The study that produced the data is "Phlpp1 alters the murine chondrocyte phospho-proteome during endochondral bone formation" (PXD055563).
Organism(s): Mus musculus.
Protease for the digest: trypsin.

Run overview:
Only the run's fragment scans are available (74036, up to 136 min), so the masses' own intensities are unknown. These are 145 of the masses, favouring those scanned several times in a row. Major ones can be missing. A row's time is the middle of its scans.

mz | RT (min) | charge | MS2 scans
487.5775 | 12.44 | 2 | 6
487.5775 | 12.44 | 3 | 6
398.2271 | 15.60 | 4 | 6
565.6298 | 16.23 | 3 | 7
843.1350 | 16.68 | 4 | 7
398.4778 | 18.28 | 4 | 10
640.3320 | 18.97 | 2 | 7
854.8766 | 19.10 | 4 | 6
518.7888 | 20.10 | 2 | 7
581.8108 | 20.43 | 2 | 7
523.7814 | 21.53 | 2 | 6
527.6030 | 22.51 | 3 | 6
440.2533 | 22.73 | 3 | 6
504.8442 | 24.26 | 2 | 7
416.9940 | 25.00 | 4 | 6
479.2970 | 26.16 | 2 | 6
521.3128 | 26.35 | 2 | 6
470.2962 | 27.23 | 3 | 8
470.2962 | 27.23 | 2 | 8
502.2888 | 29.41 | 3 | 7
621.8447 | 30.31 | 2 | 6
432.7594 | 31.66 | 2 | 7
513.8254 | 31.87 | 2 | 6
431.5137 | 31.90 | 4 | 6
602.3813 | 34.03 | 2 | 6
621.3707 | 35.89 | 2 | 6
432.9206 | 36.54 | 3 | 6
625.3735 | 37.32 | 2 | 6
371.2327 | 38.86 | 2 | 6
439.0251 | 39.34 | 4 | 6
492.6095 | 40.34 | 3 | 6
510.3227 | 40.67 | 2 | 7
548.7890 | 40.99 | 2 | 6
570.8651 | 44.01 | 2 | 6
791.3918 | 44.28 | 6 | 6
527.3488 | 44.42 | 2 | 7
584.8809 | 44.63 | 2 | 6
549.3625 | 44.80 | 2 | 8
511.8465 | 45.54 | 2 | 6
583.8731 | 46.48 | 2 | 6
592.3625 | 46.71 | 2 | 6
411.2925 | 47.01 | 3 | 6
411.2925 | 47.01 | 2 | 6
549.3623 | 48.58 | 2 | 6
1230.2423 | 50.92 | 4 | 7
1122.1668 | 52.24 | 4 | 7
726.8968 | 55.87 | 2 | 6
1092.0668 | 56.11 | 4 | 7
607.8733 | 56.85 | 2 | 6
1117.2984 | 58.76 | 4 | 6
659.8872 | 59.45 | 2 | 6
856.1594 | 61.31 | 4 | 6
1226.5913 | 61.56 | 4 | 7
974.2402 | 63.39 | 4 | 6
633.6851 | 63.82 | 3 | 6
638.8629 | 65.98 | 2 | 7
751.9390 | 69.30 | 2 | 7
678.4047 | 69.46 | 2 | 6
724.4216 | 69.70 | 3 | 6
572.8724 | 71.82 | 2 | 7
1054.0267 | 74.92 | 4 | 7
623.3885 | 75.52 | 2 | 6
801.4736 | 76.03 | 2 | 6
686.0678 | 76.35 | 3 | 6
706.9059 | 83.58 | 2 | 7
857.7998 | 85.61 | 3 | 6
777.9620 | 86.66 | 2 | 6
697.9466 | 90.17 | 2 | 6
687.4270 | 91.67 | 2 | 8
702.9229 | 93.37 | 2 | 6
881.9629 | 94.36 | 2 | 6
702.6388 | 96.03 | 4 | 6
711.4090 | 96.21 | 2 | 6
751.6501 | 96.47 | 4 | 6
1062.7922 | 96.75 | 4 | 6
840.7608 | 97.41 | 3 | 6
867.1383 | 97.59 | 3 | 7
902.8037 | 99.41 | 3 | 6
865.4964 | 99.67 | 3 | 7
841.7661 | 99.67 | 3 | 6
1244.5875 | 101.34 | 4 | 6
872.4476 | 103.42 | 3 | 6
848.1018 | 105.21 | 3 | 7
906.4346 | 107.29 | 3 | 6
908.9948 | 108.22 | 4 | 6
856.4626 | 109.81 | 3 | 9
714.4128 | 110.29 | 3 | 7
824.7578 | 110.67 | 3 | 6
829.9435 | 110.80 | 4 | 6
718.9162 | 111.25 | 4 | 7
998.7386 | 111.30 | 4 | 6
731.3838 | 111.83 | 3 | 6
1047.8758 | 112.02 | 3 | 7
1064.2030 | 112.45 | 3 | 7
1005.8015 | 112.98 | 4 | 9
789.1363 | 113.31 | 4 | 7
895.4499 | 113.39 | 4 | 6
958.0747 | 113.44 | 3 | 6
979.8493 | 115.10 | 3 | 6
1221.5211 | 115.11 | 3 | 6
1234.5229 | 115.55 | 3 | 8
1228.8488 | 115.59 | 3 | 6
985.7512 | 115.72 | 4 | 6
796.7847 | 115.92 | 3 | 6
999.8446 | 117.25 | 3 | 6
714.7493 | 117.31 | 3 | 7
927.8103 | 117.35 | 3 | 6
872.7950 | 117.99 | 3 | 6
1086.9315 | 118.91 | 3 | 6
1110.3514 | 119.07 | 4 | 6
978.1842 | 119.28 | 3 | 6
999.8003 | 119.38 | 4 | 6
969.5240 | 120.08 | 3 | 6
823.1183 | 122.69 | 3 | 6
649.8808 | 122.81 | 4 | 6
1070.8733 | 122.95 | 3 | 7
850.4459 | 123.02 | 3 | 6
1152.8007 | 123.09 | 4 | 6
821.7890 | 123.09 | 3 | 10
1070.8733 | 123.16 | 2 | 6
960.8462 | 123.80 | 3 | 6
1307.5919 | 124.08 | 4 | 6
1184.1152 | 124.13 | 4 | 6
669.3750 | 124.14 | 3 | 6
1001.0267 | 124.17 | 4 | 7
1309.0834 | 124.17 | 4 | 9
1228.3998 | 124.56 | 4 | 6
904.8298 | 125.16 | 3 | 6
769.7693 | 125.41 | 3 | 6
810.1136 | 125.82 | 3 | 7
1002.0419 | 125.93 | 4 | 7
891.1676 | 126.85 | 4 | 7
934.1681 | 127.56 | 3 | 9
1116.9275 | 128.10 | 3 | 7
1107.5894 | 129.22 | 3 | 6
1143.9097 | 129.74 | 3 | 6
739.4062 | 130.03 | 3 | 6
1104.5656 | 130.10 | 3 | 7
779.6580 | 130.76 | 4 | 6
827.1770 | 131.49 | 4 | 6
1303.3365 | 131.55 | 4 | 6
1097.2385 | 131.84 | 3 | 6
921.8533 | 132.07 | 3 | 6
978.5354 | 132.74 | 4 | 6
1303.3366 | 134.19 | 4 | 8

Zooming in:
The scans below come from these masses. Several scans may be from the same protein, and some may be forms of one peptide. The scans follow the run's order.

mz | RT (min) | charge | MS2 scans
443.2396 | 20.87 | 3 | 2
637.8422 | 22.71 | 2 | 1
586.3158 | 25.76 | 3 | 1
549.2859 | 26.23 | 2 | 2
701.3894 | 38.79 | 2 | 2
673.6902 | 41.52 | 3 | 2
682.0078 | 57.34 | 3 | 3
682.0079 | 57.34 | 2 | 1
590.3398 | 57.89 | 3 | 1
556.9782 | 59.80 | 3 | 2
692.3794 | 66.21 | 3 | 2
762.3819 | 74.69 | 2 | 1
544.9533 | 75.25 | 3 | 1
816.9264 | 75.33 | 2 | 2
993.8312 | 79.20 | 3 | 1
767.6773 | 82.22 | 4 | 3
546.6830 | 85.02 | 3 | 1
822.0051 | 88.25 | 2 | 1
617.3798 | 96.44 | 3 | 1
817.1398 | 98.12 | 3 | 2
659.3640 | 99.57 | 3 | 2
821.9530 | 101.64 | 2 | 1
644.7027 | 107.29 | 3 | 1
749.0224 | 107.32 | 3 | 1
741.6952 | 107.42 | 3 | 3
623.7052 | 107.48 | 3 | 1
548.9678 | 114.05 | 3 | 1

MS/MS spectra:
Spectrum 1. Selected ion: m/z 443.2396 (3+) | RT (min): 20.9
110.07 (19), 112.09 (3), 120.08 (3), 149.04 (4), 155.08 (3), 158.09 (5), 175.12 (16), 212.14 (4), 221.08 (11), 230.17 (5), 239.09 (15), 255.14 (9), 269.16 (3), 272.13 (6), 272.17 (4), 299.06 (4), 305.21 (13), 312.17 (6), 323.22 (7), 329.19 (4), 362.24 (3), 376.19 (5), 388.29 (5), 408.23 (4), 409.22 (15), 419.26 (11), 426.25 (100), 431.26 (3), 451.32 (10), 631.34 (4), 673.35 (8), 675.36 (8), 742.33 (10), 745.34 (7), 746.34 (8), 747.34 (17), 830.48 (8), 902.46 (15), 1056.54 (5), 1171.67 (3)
ID: (+304.21)-GGPDRDPGPR - 99%
Fragment ions:
* 426.25 = y(4)
* 175.12 = y(1)
* 409.22 = y(4)-NH3
* 902.46 = b(6)
* 305.21 = whole tag
* 419.26 = b(2)
* 255.14 = y(2)-NH3
* 272.13 = internal DR
* 312.17 = y(3)-NH3
* 1056.54 = b(8)
* 158.09 = y(1)-NH3
* 631.34 = b(4)
* 272.17 = y(2)
* 329.19 = y(3)
* 408.23 = y(4)-H2O
* 362.24 = b(1)
* 112.09 = R-NH3 immonium
* 155.08 = internal GP

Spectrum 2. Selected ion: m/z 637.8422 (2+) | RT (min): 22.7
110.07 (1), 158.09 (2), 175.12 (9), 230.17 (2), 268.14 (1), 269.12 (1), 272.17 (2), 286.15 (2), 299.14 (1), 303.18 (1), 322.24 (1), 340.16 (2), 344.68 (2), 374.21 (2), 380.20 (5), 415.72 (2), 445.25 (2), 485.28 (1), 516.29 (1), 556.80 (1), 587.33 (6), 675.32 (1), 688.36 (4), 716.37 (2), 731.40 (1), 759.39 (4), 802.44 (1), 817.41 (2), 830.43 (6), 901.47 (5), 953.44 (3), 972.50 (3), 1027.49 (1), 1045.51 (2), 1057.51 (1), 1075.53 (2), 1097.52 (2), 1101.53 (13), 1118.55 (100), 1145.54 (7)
ID: (+304.21)-H(+15.99)TEAAAAQR - 90%
Fragment ions:
* 175.12 = y(1)
* 830.43 = b(5)
* 587.33 = y(6)
* 901.47 = b(6)
* 380.20 = b(4) 2+
* 759.39 = b(4)
* 688.36 = b(3)
* 972.50 = b(7)
* 415.72 = b(5) 2+
* 286.15 = y(2)-NH3
* 158.09 = y(1)-NH3
* 716.37 = y(7)
* 817.41 = y(8)
* 445.25 = y(4)
* 374.21 = y(3)
* 731.40 = a(4)
* 516.29 = y(5)
* 802.44 = a(5)
* 110.07 = H immonium
* 303.18 = y(2)

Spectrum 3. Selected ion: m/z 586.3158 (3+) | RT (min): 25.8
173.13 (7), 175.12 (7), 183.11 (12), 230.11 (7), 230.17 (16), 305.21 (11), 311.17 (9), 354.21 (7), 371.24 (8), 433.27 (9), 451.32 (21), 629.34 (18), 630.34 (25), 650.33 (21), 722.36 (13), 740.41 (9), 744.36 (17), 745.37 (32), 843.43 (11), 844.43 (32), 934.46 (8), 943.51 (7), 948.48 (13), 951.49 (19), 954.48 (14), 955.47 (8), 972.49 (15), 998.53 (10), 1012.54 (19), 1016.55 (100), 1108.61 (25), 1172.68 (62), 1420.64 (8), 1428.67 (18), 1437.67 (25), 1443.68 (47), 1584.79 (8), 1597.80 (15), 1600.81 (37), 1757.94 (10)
ID: (+304.21)-TEDQRNEEK(+304.21) - 90%
Fragment ions:
* 650.33 = b(3)
* 451.32 = y(1)
* 305.21 = whole tag

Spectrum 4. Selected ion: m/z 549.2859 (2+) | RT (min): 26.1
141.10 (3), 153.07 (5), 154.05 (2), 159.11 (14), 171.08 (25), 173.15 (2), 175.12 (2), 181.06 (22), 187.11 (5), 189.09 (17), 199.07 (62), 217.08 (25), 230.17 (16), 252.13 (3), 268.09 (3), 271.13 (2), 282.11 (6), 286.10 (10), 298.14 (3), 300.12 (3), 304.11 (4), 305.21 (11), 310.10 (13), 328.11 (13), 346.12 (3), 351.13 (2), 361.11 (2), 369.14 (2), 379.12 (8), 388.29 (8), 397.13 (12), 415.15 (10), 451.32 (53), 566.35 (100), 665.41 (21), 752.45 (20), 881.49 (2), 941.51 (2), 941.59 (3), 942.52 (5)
ID: ESESVDK(+304.21) - 99%
Fragment ions:
* 566.35 = y(2)
* 199.07 = b(2)-H2O
* 451.32 = y(1)
* 217.08 = b(2)
* 665.41 = y(3)
* 752.45 = y(4)
* 189.09 = a(2)
* 159.11 = internal SV-CO
* 328.11 = b(3)-H2O
* 305.21 = whole tag
* 286.10 = internal SES-H2O
* 415.15 = b(4)-H2O
* 187.11 = internal SV
* 304.11 = internal SES
* 346.12 = b(3)
* 881.49 = y(5)

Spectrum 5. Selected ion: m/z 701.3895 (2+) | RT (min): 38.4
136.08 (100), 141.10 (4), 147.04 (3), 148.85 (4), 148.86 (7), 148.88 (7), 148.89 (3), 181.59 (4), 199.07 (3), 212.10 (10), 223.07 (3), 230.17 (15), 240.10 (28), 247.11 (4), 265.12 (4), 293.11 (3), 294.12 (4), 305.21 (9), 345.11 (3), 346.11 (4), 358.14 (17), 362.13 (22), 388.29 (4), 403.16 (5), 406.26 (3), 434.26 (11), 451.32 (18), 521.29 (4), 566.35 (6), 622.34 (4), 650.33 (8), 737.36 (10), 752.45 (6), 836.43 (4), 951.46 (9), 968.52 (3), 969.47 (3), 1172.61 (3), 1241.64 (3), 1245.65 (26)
Relative to scan 4, this peptide measures about 304.21 Da heavier. Recurring here: scan 4's y(1), y(2) and y(4). Moved by the same mass: that scan's b(2) to 521.29, b(3) to 650.33.
ID: (+304.21)-ESESVDK(+304.21) - 99%
Fragment ions:
* 451.32 = y(1)
* 434.26 = b(1)
* 737.36 = b(4)
* 305.21 = whole tag
* 951.46 = b(6)
* 650.33 = b(3)
* 566.35 = y(2)
* 752.45 = y(4)
* 521.29 = b(2)
* 836.43 = b(5)
* 622.34 = a(3)
* 968.52 = y(6)
* 406.26 = a(1)

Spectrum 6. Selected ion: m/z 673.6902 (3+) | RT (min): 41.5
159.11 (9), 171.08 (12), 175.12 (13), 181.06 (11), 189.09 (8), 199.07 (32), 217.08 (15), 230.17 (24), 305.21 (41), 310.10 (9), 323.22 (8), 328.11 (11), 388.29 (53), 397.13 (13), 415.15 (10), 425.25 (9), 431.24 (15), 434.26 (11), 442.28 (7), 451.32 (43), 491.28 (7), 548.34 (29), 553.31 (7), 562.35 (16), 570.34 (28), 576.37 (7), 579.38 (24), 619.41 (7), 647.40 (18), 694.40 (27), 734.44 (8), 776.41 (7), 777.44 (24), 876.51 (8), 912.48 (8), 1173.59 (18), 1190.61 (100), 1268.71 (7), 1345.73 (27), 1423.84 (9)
ID: ESESVDK(+304.21)VM(+15.99)DQK(+304.21) - 85%
Fragment ions:
* 451.32 = y(1)
* 305.21 = whole tag
* 199.07 = b(2)-H2O
* 694.40 = y(3)
* 579.38 = y(2)
* 777.44 = y(4)-CH4SO
* 647.40 = internal VDK(+304.21)
* 562.35 = y(2)-NH3
* 217.08 = b(2)
* 328.11 = b(3)-H2O
* 415.15 = b(4)-H2O
* 1423.84 = y(7)-CH4SO
* 734.44 = internal SVDK(+304.21)
* 189.09 = a(2)
* 876.51 = y(5)-CH4SO

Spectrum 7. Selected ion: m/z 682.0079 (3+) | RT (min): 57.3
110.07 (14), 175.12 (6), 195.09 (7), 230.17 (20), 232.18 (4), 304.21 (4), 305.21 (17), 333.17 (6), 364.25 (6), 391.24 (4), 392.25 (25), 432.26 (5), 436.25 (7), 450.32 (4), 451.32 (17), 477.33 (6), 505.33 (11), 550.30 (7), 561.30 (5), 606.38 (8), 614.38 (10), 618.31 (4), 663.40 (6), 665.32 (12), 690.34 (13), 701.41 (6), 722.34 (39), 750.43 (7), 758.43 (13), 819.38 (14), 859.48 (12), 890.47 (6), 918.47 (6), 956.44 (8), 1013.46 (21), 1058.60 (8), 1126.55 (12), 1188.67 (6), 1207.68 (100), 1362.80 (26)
ID: (+304.21)-MNN(+0.98)GPVLGHEEEVGTR - 99%
Fragment ions:
* 722.34 = b(4)
* 1013.46 = y(9)
* 305.21 = whole tag
* 110.07 = H immonium
* 690.34 = y(6)
* 1126.55 = y(10)
* 665.32 = b(3)
* 956.44 = y(8)
* 550.30 = b(2)
* 436.25 = b(1)
* 175.12 = y(1)
* 918.47 = b(6)
* 890.47 = a(6)
* 432.26 = y(4)
* 561.30 = y(5)

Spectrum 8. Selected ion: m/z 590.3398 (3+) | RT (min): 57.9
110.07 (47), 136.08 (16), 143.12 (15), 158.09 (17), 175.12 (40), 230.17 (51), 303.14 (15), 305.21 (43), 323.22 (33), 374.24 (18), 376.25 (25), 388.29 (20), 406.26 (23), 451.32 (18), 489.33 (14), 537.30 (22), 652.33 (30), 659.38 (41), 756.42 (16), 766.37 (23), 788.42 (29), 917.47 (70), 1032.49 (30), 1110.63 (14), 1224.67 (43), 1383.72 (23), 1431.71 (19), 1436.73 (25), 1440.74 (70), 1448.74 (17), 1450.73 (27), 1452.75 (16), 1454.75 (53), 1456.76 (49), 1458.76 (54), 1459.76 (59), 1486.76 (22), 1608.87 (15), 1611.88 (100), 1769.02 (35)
ID: (+304.21)-K(+304.21)DEENILSGR - 99%
Fragment ions:
* 917.47 = y(8)
* 1224.67 = b(5)
* 305.21 = whole tag
* 659.38 = y(6)
* 175.12 = y(1)
* 1032.49 = y(9)
* 788.42 = y(7)
* 158.09 = y(1)-NH3
* 1110.63 = b(4)

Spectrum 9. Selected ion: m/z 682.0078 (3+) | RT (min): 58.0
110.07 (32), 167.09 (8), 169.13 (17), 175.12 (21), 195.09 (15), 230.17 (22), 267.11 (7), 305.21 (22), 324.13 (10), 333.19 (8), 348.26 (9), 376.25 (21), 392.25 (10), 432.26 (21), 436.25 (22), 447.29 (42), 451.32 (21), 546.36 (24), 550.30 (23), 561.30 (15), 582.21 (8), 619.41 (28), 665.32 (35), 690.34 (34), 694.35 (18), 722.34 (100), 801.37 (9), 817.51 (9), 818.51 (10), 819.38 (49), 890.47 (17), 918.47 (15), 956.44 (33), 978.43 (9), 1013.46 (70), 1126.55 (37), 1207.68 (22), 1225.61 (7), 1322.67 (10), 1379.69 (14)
The same precursor as scan 7. Recurring here: that scan's b(6), y(1), y(4), y(5), y(6), y(8), y(9) and y(10).
ID: (+304.21)-MNN(+0.98)GPVLGHEEEVGTR - 99%
Fragment ions:
* 722.34 = b(4)
* 1013.46 = y(9)
* 1126.55 = y(10)
* 665.32 = b(3)
* 690.34 = y(6)
* 956.44 = y(8)
* 110.07 = H immonium
* 550.30 = b(2)
* 436.25 = b(1)
* 305.21 = whole tag
* 175.12 = y(1)
* 432.26 = y(4)
* 694.35 = a(4)
* 890.47 = a(6)
* 918.47 = b(6)
* 195.09 = internal GH
* 561.30 = y(5)
* 1379.69 = y(13)
* 1322.67 = y(12)
* 324.13 = internal GHE
* 801.37 = y(7)-H2O
* 167.09 = internal GH-CO
* 333.19 = y(3)
* 267.11 = internal HE

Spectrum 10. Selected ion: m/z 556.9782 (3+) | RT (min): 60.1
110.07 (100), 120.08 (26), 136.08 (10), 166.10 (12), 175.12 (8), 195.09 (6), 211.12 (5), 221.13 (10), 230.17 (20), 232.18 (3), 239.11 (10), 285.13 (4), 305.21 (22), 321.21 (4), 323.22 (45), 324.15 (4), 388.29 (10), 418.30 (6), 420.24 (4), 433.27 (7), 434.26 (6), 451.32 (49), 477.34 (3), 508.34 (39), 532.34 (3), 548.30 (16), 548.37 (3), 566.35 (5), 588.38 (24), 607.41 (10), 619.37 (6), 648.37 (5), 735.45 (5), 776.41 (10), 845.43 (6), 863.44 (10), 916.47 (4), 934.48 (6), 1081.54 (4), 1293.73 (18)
ID: (+304.21)-EGGVESAFHK(+304.21) - 99%
Fragment ions:
* 110.07 = H immonium
* 451.32 = y(1)
* 120.08 = F immonium
* 588.38 = y(2)
* 305.21 = whole tag
* 548.30 = b(3)
* 776.41 = b(5)
* 863.44 = b(6)
* 845.43 = b(6)-H2O
* 934.48 = b(7)
* 434.26 = b(1)
* 735.45 = y(3)
* 1081.54 = b(8)
* 285.13 = internal FH
* 916.47 = b(7)-H2O

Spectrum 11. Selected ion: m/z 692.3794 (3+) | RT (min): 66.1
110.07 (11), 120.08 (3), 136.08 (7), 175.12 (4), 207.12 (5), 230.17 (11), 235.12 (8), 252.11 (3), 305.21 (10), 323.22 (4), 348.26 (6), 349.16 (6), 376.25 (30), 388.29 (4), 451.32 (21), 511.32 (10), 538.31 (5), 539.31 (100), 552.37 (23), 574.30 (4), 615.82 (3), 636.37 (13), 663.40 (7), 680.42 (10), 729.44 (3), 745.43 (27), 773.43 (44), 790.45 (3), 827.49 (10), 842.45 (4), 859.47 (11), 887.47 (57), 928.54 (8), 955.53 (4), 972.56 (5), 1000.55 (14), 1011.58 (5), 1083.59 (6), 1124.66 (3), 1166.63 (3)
ID: (+304.21)-AYPHNLM(+15.99)TFQTK(+304.21) - 99%
Fragment ions:
* 539.31 = b(2)
* 887.47 = b(5)
* 773.43 = b(4)
* 376.25 = b(1)
* 745.43 = a(4)
* 552.37 = y(2)
* 451.32 = y(1)
* 1000.55 = b(6)
* 636.37 = b(3)
* 110.07 = H immonium
* 859.47 = a(5)
* 511.32 = a(2)
* 827.49 = y(4)
* 680.42 = y(3)
* 305.21 = whole tag
* 235.12 = internal PH
* 928.54 = y(5)
* 136.08 = Y immonium
* 663.40 = y(3)-NH3
* 349.16 = internal PHN
* 1083.59 = b(7)-CH4SO
* 348.26 = a(1)
* 1011.58 = y(6)-CH4SO
* 207.12 = internal PH-CO
* 972.56 = a(6)
* 574.30 = b(7) 2+
* 1124.66 = y(7)-CH4SO
* 120.08 = F immonium
* 615.82 = b(8)-H2O 2+
* 252.11 = internal HN

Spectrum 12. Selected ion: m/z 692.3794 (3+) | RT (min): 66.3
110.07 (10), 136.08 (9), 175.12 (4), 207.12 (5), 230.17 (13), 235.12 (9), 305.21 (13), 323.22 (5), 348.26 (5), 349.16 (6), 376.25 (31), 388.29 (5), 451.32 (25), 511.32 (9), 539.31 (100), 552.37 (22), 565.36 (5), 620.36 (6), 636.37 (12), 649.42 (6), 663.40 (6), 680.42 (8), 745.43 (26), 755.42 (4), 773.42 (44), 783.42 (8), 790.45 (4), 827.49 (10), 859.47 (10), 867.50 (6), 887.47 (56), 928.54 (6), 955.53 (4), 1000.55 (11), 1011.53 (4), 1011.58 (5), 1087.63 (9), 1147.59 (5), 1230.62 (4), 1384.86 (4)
The same precursor as scan 11 and at about the same time. Shared peaks include that scan's b(4), b(5), b(6), y(1), y(2), y(3), y(4) and y(5).
ID: (+304.21)-AYPHNLM(+15.99)TFQTK(+304.21) - 99%
Fragment ions:
* 539.31 = b(2)
* 887.47 = b(5)
* 773.42 = b(4)
* 376.25 = b(1)
* 745.43 = a(4)
* 451.32 = y(1)
* 552.37 = y(2)
* 305.21 = whole tag
* 636.37 = b(3)
* 1000.55 = b(6)
* 827.49 = y(4)
* 110.07 = H immonium
* 859.47 = a(5)
* 235.12 = internal PH
* 511.32 = a(2)
* 136.08 = Y immonium
* 680.42 = y(3)
* 928.54 = y(5)
* 663.40 = y(3)-NH3
* 349.16 = internal PHN
* 348.26 = a(1)
* 1147.59 = b(7)
* 207.12 = internal PH-CO
* 1011.58 = y(6)-CH4SO
* 1230.62 = b(8)-H2O

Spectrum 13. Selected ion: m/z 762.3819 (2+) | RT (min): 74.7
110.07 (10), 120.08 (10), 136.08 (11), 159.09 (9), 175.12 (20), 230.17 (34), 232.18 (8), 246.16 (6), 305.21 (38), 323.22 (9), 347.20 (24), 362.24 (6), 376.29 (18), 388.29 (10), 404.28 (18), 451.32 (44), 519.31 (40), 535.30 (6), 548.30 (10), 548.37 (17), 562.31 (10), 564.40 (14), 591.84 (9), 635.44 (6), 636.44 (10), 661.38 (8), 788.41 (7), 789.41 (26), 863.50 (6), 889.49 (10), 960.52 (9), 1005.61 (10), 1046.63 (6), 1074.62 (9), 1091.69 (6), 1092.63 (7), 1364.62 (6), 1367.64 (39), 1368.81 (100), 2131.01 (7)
ID: (+304.21)-GEAWWGADTAR - 90%
Fragment ions:
* 305.21 = whole tag
* 347.20 = y(3)
* 175.12 = y(1)
* 562.31 = b(3)
* 159.09 = W immonium
* 246.16 = y(2)
* 362.24 = b(1)

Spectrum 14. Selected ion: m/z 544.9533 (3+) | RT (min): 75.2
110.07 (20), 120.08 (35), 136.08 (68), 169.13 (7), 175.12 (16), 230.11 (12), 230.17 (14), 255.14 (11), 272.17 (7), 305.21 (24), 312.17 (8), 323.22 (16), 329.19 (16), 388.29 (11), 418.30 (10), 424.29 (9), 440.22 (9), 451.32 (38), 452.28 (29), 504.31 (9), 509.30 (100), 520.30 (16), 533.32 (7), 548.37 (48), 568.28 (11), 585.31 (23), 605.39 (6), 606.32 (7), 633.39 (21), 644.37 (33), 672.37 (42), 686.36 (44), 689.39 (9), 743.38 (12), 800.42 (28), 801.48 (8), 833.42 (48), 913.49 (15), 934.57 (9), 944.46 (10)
ID: (+304.21)-FGYQFTQQGPR - 99%
Fragment ions:
* 509.30 = b(2)
* 136.08 = Y immonium
* 833.42 = y(7)
* 686.36 = y(6)
* 672.37 = b(3)
* 120.08 = F immonium
* 644.37 = a(3)
* 452.28 = b(1)
* 800.42 = b(4)
* 305.21 = whole tag
* 585.31 = y(5)
* 329.19 = y(3)
* 175.12 = y(1)
* 230.11 = internal TQ
* 568.28 = y(5)-NH3
* 255.14 = y(2)-NH3
* 944.46 = y(8)-NH3
* 440.22 = y(4)-NH3
* 424.29 = a(1)
* 312.17 = y(3)-NH3
* 272.17 = y(2)

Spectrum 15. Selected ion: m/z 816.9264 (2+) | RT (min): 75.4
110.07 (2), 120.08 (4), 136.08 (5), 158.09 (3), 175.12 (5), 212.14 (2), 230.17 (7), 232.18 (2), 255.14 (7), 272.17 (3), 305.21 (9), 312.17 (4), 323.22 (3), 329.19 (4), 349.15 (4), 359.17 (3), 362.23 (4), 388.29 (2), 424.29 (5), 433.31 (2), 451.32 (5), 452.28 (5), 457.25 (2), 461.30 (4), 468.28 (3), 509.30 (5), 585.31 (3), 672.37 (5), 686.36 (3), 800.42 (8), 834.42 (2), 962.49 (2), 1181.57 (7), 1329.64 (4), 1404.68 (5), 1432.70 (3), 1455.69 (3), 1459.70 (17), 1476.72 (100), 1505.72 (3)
The same neutral mass as scan 14, at another charge and at about the same time. The peaks in common include scan 14's b(2), b(3), b(4), y(1), y(2), y(3), y(5) and y(6).
ID: (+304.21)-FGYQFTQQGPR - 99%
Fragment ions:
* 305.21 = whole tag
* 800.42 = b(4)
* 1181.57 = y(10)
* 255.14 = y(2)-NH3
* 509.30 = b(2)
* 175.12 = y(1)
* 136.08 = Y immonium
* 424.29 = a(1)
* 672.37 = b(3)
* 452.28 = b(1)
* 120.08 = F immonium
* 312.17 = y(3)-NH3
* 329.19 = y(3)
* 349.15 = internal GYQ
* 585.31 = y(5)
* 158.09 = y(1)-NH3
* 686.36 = y(6)
* 272.17 = y(2)
* 457.25 = y(4)

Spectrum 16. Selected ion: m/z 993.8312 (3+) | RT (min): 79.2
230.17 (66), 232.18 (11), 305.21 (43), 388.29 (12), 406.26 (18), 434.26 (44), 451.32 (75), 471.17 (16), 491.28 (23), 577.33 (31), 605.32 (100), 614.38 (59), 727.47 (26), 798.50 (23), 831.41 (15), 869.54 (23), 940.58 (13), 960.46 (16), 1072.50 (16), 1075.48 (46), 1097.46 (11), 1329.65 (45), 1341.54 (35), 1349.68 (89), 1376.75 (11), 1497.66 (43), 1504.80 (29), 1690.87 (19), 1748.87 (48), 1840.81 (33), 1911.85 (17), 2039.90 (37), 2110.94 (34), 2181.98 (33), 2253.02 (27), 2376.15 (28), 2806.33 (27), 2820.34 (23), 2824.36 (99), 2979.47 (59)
ID: (+304.21)-EGNPEEDITADQTNAQAAALYK(+304.21) plus a sodium ion in place of a proton (+21.982 Da), site not determined - 90%
Fragment ions:
* 605.32 = b(3)
* 451.32 = y(1)
* 2979.47 = prec
* 614.38 = y(2)
* 1075.48 = b(7)
* 434.26 = b(1)
* 305.21 = whole tag
* 1497.66 = b(11)
* 2039.90 = b(16)
* 2110.94 = b(17)
* 1840.81 = b(14)
* 2181.98 = b(18)
* 577.33 = a(3)
* 2253.02 = b(19)
* 727.47 = y(3)
* 491.28 = b(2)
* 798.50 = y(4)
* 869.54 = y(5)
* 1690.87 = y(13)
* 406.26 = a(1)
* 1911.85 = b(15)
* 960.46 = b(6)
* 471.17 = internal PEED
* 831.41 = b(5)
* 940.58 = y(6)

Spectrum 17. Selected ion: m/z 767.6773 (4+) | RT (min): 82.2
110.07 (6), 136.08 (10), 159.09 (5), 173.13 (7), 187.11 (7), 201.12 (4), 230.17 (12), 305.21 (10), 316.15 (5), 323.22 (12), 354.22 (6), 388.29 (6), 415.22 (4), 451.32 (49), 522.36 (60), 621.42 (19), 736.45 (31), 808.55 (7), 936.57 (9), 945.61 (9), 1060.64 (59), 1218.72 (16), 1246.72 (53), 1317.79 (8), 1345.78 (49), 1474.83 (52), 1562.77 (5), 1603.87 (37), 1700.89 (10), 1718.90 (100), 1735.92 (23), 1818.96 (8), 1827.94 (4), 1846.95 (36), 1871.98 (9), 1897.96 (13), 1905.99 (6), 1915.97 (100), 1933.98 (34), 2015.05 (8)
ID: (+304.21)-K(+304.21)AHDWVEEDQSVVSIDVAK(+304.21) - 99%
Fragment ions:
* 1915.97 = b(11)-H2O
* 1718.90 = b(9)
* 522.36 = y(2)
* 1060.64 = b(4)
* 1246.72 = b(5)
* 1474.83 = b(7)
* 1345.78 = b(6)
* 451.32 = y(1)
* 1603.87 = b(8)
* 1846.95 = b(10)
* 1933.98 = b(11)
* 736.45 = y(4)
* 621.42 = y(3)
* 1218.72 = a(5)
* 1700.89 = b(9)-H2O
* 305.21 = whole tag
* 945.61 = b(3)
* 936.57 = y(6)
* 1317.79 = a(6)
* 2015.05 = b(12)-H2O
* 1818.96 = a(10)
* 808.55 = b(2)
* 187.11 = internal SV
* 173.13 = internal SI-CO
* 1905.99 = a(11)
* 354.22 = b(4) 3+
* 110.07 = H immonium
* 316.15 = internal SID
* 159.09 = W immonium
* 201.12 = internal SI
* 415.22 = internal VSID

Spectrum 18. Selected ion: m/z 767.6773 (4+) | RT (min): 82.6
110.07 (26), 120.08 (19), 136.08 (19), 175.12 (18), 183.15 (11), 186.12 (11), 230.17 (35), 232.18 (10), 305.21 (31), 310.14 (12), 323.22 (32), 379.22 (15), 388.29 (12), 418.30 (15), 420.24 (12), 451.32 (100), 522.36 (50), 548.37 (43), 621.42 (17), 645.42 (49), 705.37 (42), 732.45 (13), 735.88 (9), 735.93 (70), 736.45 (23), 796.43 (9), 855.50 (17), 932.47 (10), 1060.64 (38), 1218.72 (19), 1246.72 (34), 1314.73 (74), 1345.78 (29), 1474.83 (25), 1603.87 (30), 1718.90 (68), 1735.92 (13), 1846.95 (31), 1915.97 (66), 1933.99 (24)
Same precursor as scan 17 and at about the same time. The peaks in common include scan 17's b(8), b(9), b(10), b(11), y(1), y(2), y(3) and y(4).
ID: (+304.21)-K(+304.21)AHDWVEEDQSVVSIDVAK(+304.21) - 99%
Fragment ions:
* 451.32 = y(1)
* 1718.90 = b(9)
* 1915.97 = b(11)-H2O
* 522.36 = y(2)
* 1060.64 = b(4)
* 1246.72 = b(5)
* 1846.95 = b(10)
* 305.21 = whole tag
* 1603.87 = b(8)
* 1345.78 = b(6)
* 110.07 = H immonium
* 1474.83 = b(7)
* 1933.99 = b(11)
* 736.45 = y(4)
* 1218.72 = a(5)
* 621.42 = y(3)

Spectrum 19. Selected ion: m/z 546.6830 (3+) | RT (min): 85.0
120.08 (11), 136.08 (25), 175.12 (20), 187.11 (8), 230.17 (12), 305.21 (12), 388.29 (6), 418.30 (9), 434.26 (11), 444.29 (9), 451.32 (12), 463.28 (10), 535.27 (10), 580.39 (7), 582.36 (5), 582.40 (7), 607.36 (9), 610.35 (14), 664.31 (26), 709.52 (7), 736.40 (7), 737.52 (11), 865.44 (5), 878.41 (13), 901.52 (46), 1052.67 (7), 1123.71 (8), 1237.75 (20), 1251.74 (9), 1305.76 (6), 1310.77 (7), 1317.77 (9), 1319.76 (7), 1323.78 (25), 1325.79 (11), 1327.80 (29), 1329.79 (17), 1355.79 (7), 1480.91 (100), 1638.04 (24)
ID: (+304.21)-K(+304.21)PAFANLLR - 99%
Fragment ions:
* 901.52 = y(8)
* 1638.04 = prec
* 175.12 = y(1)
* 1237.75 = b(6)
* 305.21 = whole tag
* 120.08 = F immonium
* 737.52 = b(1)
* 1123.71 = b(5)
* 709.52 = a(1)
* 1052.67 = b(4)
Probable second peptide in the scan: (+304.21)-ASFYEEYGVIR (3+, m/z 546.62): y(4) 444.29, b(2) 463.28, y(5) 607.36, b(3) 610.35, y(6) 736.40, y(7) 865.44

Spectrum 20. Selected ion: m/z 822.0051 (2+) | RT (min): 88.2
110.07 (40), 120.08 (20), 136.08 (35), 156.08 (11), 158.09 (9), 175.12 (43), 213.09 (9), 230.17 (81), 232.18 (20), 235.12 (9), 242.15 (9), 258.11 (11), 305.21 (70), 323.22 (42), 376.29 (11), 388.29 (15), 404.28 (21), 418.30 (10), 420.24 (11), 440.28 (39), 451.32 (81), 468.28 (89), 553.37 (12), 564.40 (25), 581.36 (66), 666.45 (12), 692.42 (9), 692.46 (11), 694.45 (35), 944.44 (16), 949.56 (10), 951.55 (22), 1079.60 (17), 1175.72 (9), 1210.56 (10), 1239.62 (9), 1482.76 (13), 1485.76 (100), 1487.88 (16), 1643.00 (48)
ID: (+304.21)-YLLQEQLK(+304.21) - 99%
Fragment ions:
* 468.28 = b(1)
* 451.32 = y(1)
* 305.21 = whole tag
* 581.36 = b(2)
* 1643.00 = prec
* 440.28 = a(1)
* 694.45 = b(3)
* 136.08 = Y immonium
* 564.40 = y(2)
* 951.55 = b(5)
* 1079.60 = b(6)
* 553.37 = a(2)
* 666.45 = a(3)
* 692.46 = y(3)
* 258.11 = internal QE
* 949.56 = y(5)
* 1175.72 = y(7)
* 242.15 = internal LQ

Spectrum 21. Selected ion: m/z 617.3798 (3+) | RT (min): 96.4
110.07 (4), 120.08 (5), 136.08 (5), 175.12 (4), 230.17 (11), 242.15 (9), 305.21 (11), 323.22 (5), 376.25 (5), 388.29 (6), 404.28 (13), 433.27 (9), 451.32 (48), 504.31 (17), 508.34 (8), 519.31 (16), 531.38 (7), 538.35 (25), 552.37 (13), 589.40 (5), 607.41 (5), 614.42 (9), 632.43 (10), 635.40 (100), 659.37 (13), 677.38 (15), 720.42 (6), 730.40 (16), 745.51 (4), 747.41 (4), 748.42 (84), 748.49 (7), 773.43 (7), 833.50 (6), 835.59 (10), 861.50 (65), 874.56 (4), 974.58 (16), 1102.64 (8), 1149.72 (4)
ID: (+304.21)-VN(+0.98)GTAIIQLPSK(+304.21) - 99%
Fragment ions:
* 635.40 = y(3)
* 748.42 = b(5)
* 861.50 = b(6)
* 451.32 = y(1)
* 538.35 = y(2)
* 730.40 = b(5)-H2O
* 974.58 = b(7)
* 519.31 = b(2)
* 677.38 = b(4)
* 659.37 = b(4)-H2O
* 404.28 = b(1)
* 305.21 = whole tag
* 242.15 = internal IQ
* 1102.64 = b(8)
* 748.49 = y(4)
* 833.50 = a(6)
* 720.42 = a(5)

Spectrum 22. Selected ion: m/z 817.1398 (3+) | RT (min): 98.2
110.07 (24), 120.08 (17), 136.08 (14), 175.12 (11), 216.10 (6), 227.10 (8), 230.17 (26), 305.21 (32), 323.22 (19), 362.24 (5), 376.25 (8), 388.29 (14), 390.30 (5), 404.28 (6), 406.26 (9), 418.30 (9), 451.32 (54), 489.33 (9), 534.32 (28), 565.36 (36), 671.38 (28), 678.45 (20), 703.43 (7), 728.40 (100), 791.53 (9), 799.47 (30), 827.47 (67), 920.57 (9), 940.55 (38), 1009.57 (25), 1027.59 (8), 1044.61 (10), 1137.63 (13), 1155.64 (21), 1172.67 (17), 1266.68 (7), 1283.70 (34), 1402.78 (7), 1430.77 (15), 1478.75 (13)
ID: (+304.21)-TQHGVLSQQFVELINK(+304.21) - 99%
Fragment ions:
* 728.40 = b(4)
* 827.47 = b(5)
* 451.32 = y(1)
* 940.55 = b(6)
* 565.36 = y(2)
* 1283.70 = b(9)
* 305.21 = whole tag
* 799.47 = a(5)
* 671.38 = b(3)
* 534.32 = b(2)
* 1009.57 = b(7)-H2O
* 110.07 = H immonium
* 1155.64 = b(8)
* 678.45 = y(3)
* 120.08 = F immonium
* 1430.77 = b(10)
* 1137.63 = b(8)-H2O
* 791.53 = y(4)
* 920.57 = y(5)
* 406.26 = b(1)
* 1027.59 = b(7)
* 1402.78 = a(10)
* 1266.68 = b(9)-NH3
* 216.10 = internal SQ

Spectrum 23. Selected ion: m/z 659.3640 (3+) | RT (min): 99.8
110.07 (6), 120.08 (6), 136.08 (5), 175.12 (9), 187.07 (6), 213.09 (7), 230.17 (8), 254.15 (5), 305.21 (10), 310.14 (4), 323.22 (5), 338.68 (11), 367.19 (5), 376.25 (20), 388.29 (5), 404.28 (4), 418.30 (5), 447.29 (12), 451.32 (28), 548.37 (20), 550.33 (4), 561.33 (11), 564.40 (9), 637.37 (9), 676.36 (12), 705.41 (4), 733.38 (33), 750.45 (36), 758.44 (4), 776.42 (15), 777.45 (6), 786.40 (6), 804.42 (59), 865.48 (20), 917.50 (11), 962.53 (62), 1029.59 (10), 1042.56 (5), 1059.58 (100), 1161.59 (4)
ID: (+304.21)-AANN(+0.98)GALPPDLSYIVR - 98%
Fragment ions:
* 1059.58 = y(9)
* 962.53 = y(8)
* 804.42 = b(6)
* 750.45 = y(6)
* 733.38 = b(5)
* 376.25 = b(1)
* 865.48 = y(7)
* 776.42 = a(6)
* 676.36 = b(4)
* 447.29 = b(2)
* 561.33 = b(3)
* 917.50 = b(7)
* 305.21 = whole tag
* 637.37 = y(5)
* 175.12 = y(1)
* 213.09 = internal PD
* 786.40 = b(6)-H2O
* 1042.56 = y(9)-NH3
* 136.08 = Y immonium
* 310.14 = internal PPD
* 550.33 = y(4)

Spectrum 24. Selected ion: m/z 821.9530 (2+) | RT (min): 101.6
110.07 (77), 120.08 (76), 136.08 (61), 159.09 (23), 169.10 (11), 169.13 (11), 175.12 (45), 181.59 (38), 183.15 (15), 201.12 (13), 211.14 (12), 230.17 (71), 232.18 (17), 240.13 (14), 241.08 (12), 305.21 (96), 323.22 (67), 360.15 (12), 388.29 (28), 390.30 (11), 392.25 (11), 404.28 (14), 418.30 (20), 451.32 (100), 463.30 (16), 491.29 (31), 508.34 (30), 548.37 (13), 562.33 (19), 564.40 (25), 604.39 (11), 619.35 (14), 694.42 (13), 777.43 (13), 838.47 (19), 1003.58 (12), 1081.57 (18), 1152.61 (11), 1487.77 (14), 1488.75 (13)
ID: (+304.21)-WAGWGSWGK(+304.21) - 99%
Fragment ions:
* 451.32 = y(1)
* 305.21 = whole tag
* 491.29 = b(1)
* 508.34 = y(2)
* 159.09 = W immonium
* 838.47 = y(5)
* 562.33 = b(2)
* 1081.57 = y(7)
* 463.30 = a(1)
* 619.35 = b(3)
* 694.42 = y(3)
* 1152.61 = y(8)

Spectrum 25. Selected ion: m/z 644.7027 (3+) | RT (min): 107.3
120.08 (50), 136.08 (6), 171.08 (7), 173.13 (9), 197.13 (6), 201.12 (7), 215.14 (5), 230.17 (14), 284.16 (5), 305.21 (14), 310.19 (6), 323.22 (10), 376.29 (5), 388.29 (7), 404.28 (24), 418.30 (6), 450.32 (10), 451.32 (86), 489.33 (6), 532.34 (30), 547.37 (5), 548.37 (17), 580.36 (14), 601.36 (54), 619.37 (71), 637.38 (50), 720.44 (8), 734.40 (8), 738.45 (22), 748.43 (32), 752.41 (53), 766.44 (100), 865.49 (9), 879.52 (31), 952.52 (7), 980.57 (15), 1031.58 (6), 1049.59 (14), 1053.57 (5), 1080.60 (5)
ID: (+304.21)-VQSFLTSLDGEK(+304.21) - 99%
Fragment ions:
* 766.44 = b(4)
* 451.32 = y(1)
* 619.37 = b(3)
* 601.36 = b(3)-H2O
* 752.41 = y(4)
* 120.08 = F immonium
* 637.38 = y(3)
* 748.43 = b(4)-H2O
* 879.52 = b(5)
* 532.34 = b(2)
* 404.28 = b(1)
* 738.45 = a(4)
* 980.57 = b(6)
* 580.36 = y(2)
* 1049.59 = b(7)-H2O
* 305.21 = whole tag
* 173.13 = internal SL-CO
* 865.49 = y(5)
* 734.40 = y(4)-H2O
* 952.52 = y(6)
* 201.12 = internal SL
* 310.19 = y(3)-H2O 2+
* 197.13 = internal LT-H2O
* 376.29 = a(1)
* 1053.57 = y(7)
* 215.14 = internal LT

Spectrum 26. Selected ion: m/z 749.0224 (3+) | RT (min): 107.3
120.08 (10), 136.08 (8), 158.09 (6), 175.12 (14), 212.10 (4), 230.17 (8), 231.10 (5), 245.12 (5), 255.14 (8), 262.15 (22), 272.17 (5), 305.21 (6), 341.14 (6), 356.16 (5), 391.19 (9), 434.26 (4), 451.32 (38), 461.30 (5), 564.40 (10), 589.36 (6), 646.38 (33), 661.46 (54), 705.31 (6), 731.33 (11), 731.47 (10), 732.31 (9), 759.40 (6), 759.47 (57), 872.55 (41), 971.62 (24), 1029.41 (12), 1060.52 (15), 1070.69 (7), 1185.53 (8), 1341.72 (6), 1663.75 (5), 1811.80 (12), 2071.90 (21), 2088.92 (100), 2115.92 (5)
ID: (+304.21)-EVQGNESDLFMSYFPR plus a sodium ion in place of a proton (+21.982 Da), site not determined - 40%
Fragment ions:
* 1060.52 = y(8)
* 175.12 = y(1)
* 1811.80 = y(15)
* 120.08 = F immonium
* 255.14 = y(2)-NH3
* 136.08 = Y immonium
* 1185.53 = b(8)
* 305.21 = whole tag
* 158.09 = y(1)-NH3
* 272.17 = y(2)
* 1663.75 = b(12)
* 434.26 = b(1)

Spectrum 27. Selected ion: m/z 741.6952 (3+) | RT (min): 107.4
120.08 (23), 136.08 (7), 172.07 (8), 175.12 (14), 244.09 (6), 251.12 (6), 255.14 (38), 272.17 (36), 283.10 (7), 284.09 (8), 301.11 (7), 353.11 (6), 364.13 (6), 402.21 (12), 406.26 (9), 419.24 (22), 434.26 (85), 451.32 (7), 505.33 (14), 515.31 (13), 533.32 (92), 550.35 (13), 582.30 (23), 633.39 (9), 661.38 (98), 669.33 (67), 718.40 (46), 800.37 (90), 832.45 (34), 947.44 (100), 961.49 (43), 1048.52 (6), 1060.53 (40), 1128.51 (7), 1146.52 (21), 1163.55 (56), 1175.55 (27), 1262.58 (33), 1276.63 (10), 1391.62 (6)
ID: (+304.21)-EVQGNESDLFMSYFPR - 99%
Fragment ions:
* 947.44 = y(7)
* 661.38 = b(3)
* 533.32 = b(2)
* 800.37 = y(6)
* 434.26 = b(1)
* 669.33 = y(5)
* 1163.55 = b(8)
* 718.40 = b(4)
* 961.49 = b(6)
* 1060.53 = y(8)
* 255.14 = y(2)-NH3
* 272.17 = y(2)
* 832.45 = b(5)
* 1262.58 = y(10)
* 1175.55 = y(9)
* 582.30 = y(4)
* 120.08 = F immonium
* 419.24 = y(3)
* 1146.52 = b(8)-NH3
* 175.12 = y(1)
* 505.33 = a(2)
* 515.31 = b(2)-H2O
* 402.21 = y(3)-NH3
* 1276.63 = b(9)
* 633.39 = a(3)
* 406.26 = a(1)
* 172.07 = internal GN
* 283.10 = internal GNE-H2O
* 301.11 = internal GNE
* 136.08 = Y immonium
* 244.09 = internal NE
* 1048.52 = b(7)
* 1391.62 = y(11)

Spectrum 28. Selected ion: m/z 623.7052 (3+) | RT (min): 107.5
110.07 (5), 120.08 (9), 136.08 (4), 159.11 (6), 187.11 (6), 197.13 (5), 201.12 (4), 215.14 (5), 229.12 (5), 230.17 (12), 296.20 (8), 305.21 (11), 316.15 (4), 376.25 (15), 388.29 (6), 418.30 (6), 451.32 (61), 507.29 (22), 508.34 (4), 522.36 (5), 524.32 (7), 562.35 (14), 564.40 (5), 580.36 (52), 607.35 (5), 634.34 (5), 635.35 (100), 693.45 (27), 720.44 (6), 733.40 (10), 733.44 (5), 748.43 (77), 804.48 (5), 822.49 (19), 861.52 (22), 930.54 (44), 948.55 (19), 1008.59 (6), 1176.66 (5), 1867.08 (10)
ID: (+304.21)-SIVELMAQIEK(+304.21) - 65%; or (+304.21)-SIVELMAIQEK(+304.21) - 10%
Fragment ions, assuming the first:
* 451.32 = y(1)
* 580.36 = y(2)
* 693.45 = y(3)
* 562.35 = y(2)-H2O
* 305.21 = whole tag
* 804.48 = y(4)-NH3
* 1176.66 = b(8)
* 733.44 = b(4)

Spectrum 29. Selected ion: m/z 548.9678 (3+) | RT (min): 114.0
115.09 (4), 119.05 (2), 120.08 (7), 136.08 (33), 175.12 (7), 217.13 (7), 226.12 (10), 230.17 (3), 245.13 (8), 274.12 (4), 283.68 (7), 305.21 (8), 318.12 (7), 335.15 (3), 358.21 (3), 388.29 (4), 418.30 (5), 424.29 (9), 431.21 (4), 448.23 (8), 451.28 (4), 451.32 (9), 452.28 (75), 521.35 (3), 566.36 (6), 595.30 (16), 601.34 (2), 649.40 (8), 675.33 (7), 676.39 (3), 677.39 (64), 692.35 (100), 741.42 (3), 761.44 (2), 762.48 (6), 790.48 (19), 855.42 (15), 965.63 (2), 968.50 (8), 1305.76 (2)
ID: (+304.21)-FPQLYPFLC(+57.02)R - 99%
Fragment ions:
* 692.35 = y(5)
* 452.28 = b(1)
* 677.39 = b(3)
* 136.08 = Y immonium
* 790.48 = b(4)
* 595.30 = y(4)
* 855.42 = y(6)
* 226.12 = internal PQ
* 424.29 = a(1)
* 448.23 = y(3)
* 245.13 = internal PF
* 649.40 = a(3)
* 968.50 = y(7)
* 305.21 = whole tag
* 318.12 = y(2)-NH3
* 675.33 = y(5)-NH3
* 217.13 = internal PF-CO
* 120.08 = F immonium
* 175.12 = y(1)
* 762.48 = a(4)
* 431.21 = y(3)-NH3
* 358.21 = internal PFL
* 335.15 = y(2)

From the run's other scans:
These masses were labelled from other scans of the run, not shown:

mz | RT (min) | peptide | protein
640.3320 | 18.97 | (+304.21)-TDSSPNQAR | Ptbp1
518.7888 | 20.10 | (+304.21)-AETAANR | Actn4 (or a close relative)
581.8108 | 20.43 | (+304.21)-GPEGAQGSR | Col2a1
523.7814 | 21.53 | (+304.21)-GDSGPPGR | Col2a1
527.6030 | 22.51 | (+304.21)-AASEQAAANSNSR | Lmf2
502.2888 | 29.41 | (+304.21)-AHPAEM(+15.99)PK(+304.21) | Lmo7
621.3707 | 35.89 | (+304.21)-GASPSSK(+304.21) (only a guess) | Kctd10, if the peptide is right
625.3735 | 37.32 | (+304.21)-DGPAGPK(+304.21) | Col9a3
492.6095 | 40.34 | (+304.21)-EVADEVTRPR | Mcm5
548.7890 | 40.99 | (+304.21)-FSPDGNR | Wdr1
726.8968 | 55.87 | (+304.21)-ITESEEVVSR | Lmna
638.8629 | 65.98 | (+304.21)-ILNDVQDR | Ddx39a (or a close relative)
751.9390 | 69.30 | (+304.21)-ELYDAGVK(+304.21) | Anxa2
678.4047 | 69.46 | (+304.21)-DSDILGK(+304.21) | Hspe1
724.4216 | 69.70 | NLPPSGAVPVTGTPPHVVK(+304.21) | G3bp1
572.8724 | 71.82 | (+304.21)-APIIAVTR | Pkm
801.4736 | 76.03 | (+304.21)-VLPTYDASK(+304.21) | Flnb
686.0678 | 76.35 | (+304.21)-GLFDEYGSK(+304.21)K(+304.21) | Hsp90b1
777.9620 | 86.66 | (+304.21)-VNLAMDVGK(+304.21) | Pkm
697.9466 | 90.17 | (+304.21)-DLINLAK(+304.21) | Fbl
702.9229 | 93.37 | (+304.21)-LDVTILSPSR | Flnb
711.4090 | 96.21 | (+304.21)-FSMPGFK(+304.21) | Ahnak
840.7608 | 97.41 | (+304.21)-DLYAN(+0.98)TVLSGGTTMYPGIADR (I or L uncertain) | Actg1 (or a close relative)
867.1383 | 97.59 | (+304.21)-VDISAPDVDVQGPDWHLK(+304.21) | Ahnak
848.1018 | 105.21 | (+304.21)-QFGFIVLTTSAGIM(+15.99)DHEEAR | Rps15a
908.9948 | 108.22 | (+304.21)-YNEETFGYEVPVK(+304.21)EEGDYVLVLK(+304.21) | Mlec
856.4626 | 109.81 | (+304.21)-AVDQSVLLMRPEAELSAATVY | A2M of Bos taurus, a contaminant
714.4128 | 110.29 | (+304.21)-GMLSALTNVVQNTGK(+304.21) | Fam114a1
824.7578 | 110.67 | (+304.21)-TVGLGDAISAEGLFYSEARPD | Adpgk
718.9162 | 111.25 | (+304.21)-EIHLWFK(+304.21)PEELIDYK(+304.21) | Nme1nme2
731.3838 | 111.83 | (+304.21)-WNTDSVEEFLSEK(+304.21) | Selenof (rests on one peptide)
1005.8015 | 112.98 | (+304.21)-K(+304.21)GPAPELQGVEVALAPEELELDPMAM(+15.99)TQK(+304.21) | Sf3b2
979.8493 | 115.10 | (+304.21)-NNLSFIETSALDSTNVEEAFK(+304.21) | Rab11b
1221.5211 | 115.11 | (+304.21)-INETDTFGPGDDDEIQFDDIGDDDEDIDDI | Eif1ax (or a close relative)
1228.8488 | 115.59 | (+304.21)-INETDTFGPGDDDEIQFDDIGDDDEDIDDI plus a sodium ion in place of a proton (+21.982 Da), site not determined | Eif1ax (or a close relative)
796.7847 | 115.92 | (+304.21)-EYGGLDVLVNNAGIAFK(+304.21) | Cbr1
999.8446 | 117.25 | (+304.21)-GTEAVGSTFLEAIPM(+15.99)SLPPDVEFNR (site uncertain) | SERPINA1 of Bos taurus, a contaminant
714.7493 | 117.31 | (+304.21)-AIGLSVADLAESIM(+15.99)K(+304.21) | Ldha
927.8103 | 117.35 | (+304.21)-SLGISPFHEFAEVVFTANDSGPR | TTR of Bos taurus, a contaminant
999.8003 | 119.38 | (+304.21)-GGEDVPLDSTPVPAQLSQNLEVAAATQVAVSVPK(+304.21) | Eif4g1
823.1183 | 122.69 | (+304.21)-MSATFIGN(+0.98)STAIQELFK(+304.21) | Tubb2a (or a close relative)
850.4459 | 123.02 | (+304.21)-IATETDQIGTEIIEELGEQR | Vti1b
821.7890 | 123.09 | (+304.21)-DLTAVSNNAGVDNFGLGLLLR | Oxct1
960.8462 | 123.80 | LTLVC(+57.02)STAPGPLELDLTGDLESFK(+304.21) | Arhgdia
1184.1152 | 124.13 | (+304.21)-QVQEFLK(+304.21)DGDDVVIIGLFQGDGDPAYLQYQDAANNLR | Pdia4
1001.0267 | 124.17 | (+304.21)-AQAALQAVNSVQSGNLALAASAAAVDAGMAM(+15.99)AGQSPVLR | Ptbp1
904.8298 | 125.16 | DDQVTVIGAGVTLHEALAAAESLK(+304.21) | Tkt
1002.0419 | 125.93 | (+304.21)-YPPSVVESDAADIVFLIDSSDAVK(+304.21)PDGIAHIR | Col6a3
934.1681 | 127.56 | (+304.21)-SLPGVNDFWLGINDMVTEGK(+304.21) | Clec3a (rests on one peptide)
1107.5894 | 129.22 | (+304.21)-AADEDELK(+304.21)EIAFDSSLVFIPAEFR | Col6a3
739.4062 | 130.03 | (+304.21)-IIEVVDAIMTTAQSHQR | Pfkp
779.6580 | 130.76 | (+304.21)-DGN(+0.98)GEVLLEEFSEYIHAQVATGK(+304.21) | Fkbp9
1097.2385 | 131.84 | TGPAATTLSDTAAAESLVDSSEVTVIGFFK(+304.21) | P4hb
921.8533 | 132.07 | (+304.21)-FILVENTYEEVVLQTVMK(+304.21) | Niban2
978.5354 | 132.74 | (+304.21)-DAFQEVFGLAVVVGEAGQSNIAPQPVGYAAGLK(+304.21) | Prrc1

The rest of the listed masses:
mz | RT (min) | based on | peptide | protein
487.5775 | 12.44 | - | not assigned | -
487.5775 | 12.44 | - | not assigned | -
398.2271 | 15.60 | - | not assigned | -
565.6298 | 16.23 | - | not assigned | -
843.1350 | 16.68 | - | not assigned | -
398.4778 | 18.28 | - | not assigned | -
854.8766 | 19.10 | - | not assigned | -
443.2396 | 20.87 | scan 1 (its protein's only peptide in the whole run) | (+304.21)-GGPDRDPGPR | Per1 (rests on one peptide)
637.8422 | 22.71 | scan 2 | (+304.21)-H(+15.99)TEAAAAQR | Hnrnpd
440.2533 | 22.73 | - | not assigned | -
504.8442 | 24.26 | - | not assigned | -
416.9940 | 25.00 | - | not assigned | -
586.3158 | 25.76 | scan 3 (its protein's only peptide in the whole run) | (+304.21)-TEDQRNEEK(+304.21) | Gnas (rests on one peptide)
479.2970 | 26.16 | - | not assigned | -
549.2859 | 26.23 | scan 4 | ESESVDK(+304.21) | Hnrnpd
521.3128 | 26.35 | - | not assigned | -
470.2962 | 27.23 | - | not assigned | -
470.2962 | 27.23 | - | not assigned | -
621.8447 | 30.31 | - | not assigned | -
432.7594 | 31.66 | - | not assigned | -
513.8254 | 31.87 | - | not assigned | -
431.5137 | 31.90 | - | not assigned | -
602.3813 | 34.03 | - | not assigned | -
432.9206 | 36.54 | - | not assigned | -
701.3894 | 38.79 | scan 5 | (+304.21)-ESESVDK(+304.21) | Hnrnpd
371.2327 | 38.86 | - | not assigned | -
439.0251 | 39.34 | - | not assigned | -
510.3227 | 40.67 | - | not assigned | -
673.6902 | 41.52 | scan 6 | ESESVDK(+304.21)VM(+15.99)DQK(+304.21) | Hnrnpd
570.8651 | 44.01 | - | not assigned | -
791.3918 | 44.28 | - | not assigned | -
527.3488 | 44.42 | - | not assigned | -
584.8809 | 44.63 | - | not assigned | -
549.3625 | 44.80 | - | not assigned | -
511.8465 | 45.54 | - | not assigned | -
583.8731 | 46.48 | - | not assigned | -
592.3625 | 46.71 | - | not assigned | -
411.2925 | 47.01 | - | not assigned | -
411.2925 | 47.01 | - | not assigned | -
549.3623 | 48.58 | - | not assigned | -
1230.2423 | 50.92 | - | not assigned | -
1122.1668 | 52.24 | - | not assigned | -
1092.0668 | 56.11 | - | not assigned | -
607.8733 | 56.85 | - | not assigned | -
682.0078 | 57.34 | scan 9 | (+304.21)-MNN(+0.98)GPVLGHEEEVGTR | St3gal6
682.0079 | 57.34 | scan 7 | (+304.21)-MNN(+0.98)GPVLGHEEEVGTR | St3gal6
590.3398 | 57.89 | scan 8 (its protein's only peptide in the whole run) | (+304.21)-K(+304.21)DEENILSGR | Gpalpp1 (rests on one peptide)
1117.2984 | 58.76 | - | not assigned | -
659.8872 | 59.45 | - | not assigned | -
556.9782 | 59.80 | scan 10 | (+304.21)-EGGVESAFHK(+304.21) | Capg
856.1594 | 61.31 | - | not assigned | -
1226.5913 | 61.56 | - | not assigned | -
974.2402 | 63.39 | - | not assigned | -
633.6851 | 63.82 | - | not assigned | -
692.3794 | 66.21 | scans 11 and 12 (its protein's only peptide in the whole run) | (+304.21)-AYPHNLM(+15.99)TFQTK(+304.21) | Tram1 (rests on one peptide)
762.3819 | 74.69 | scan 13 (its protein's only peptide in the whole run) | (+304.21)-GEAWWGADTAR | Arl10 (rests on one peptide)
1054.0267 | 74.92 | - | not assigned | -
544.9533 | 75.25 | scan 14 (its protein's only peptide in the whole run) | (+304.21)-FGYQFTQQGPR | Tmod3 (rests on one peptide)
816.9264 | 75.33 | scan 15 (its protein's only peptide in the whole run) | (+304.21)-FGYQFTQQGPR | Tmod3 (rests on one peptide)
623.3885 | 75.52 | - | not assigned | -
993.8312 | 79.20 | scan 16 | (+304.21)-EGNPEEDITADQTNAQAAALYK(+304.21) with a sodium ion in place of a proton (+21.982 Da); the site is not settled | Capg
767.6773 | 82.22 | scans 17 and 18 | (+304.21)-K(+304.21)AHDWVEEDQSVVSIDVAK(+304.21) | Fam114a1
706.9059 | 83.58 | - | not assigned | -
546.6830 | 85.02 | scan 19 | (+304.21)-K(+304.21)PAFANLLR | St3gal6
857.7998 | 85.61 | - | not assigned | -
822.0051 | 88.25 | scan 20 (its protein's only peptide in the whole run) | (+304.21)-YLLQEQLK(+304.21) | Lonp1 (rests on one peptide)
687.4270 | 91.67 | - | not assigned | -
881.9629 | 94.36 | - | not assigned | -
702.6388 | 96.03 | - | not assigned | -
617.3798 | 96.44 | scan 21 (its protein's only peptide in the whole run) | (+304.21)-VN(+0.98)GTAIIQLPSK(+304.21) | Mrpl2 (rests on one peptide)
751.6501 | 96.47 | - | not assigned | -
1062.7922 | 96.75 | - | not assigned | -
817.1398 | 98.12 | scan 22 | (+304.21)-TQHGVLSQQFVELINK(+304.21) | Stx4
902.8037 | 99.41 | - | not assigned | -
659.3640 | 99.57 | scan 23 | (+304.21)-AANN(+0.98)GALPPDLSYIVR | Cyc1
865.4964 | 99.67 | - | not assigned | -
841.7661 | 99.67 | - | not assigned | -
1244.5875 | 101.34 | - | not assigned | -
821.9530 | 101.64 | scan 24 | (+304.21)-WAGWGSWGK(+304.21) | Fam114a1
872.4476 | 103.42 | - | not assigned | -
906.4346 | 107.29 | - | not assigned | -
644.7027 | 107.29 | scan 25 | (+304.21)-VQSFLTSLDGEK(+304.21) | Fam114a1
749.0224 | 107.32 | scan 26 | (+304.21)-EVQGNESDLFMSYFPR, carrying a sodium ion in place of a proton (+21.982 Da) at an undetermined site (only a guess) | Capg, if the peptide is right
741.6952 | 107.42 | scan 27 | (+304.21)-EVQGNESDLFMSYFPR | Capg
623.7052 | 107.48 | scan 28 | (+304.21)-SIVELMAQIEK(+304.21) (uncertain) | -
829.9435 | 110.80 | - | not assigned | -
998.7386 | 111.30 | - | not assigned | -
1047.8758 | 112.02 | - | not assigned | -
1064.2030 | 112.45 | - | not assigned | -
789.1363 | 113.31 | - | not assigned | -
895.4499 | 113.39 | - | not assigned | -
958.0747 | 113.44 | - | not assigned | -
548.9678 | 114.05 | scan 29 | (+304.21)-FPQLYPFLC(+57.02)R | St3gal6
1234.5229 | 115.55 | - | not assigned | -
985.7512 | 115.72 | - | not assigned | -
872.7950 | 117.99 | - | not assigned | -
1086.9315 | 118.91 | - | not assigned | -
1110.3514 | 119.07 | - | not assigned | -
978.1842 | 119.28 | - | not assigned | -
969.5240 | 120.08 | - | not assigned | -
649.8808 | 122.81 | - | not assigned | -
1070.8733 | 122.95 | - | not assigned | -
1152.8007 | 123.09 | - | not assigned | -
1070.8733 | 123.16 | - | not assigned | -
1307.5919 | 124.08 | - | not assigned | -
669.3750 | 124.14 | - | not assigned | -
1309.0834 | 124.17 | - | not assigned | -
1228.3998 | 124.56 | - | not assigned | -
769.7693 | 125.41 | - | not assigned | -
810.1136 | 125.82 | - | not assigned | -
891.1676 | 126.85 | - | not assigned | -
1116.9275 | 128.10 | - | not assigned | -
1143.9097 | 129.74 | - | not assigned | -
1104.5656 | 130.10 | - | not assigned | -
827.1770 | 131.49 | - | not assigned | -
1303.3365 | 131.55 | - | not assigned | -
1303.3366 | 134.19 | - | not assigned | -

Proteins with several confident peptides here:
- Scans 2, 4, 5 and 6: 3 peptides of Heterogeneous nuclear ribonucleoprotein D0 (Hnrnpd, Q60668). These scans cover residues 86-94 and 147-158 of its 355 residues.
- Scans 7, 9, 19 and 29: 3 peptides of Type 2 lactosamine alpha-2,3-sialyltransferase (St3gal6, Q8VIB3). These scans cover residues 48-66 and 145-160 of its 329 residues.
- Scans 10, 16 and 27: 3 peptides of Macrophage-capping protein (Capg, Q99LB4). These scans cover residues 97-112, 118-127 and 233-254 of its 349 residues. Scan 26 may belong here too.
- Scans 17, 18, 24 and 25: 3 peptides of Protein Noxp20 (Fam114a1, Q9D281). These scans cover residues 127-135, 317-328 and 392-410 of its 569 residues.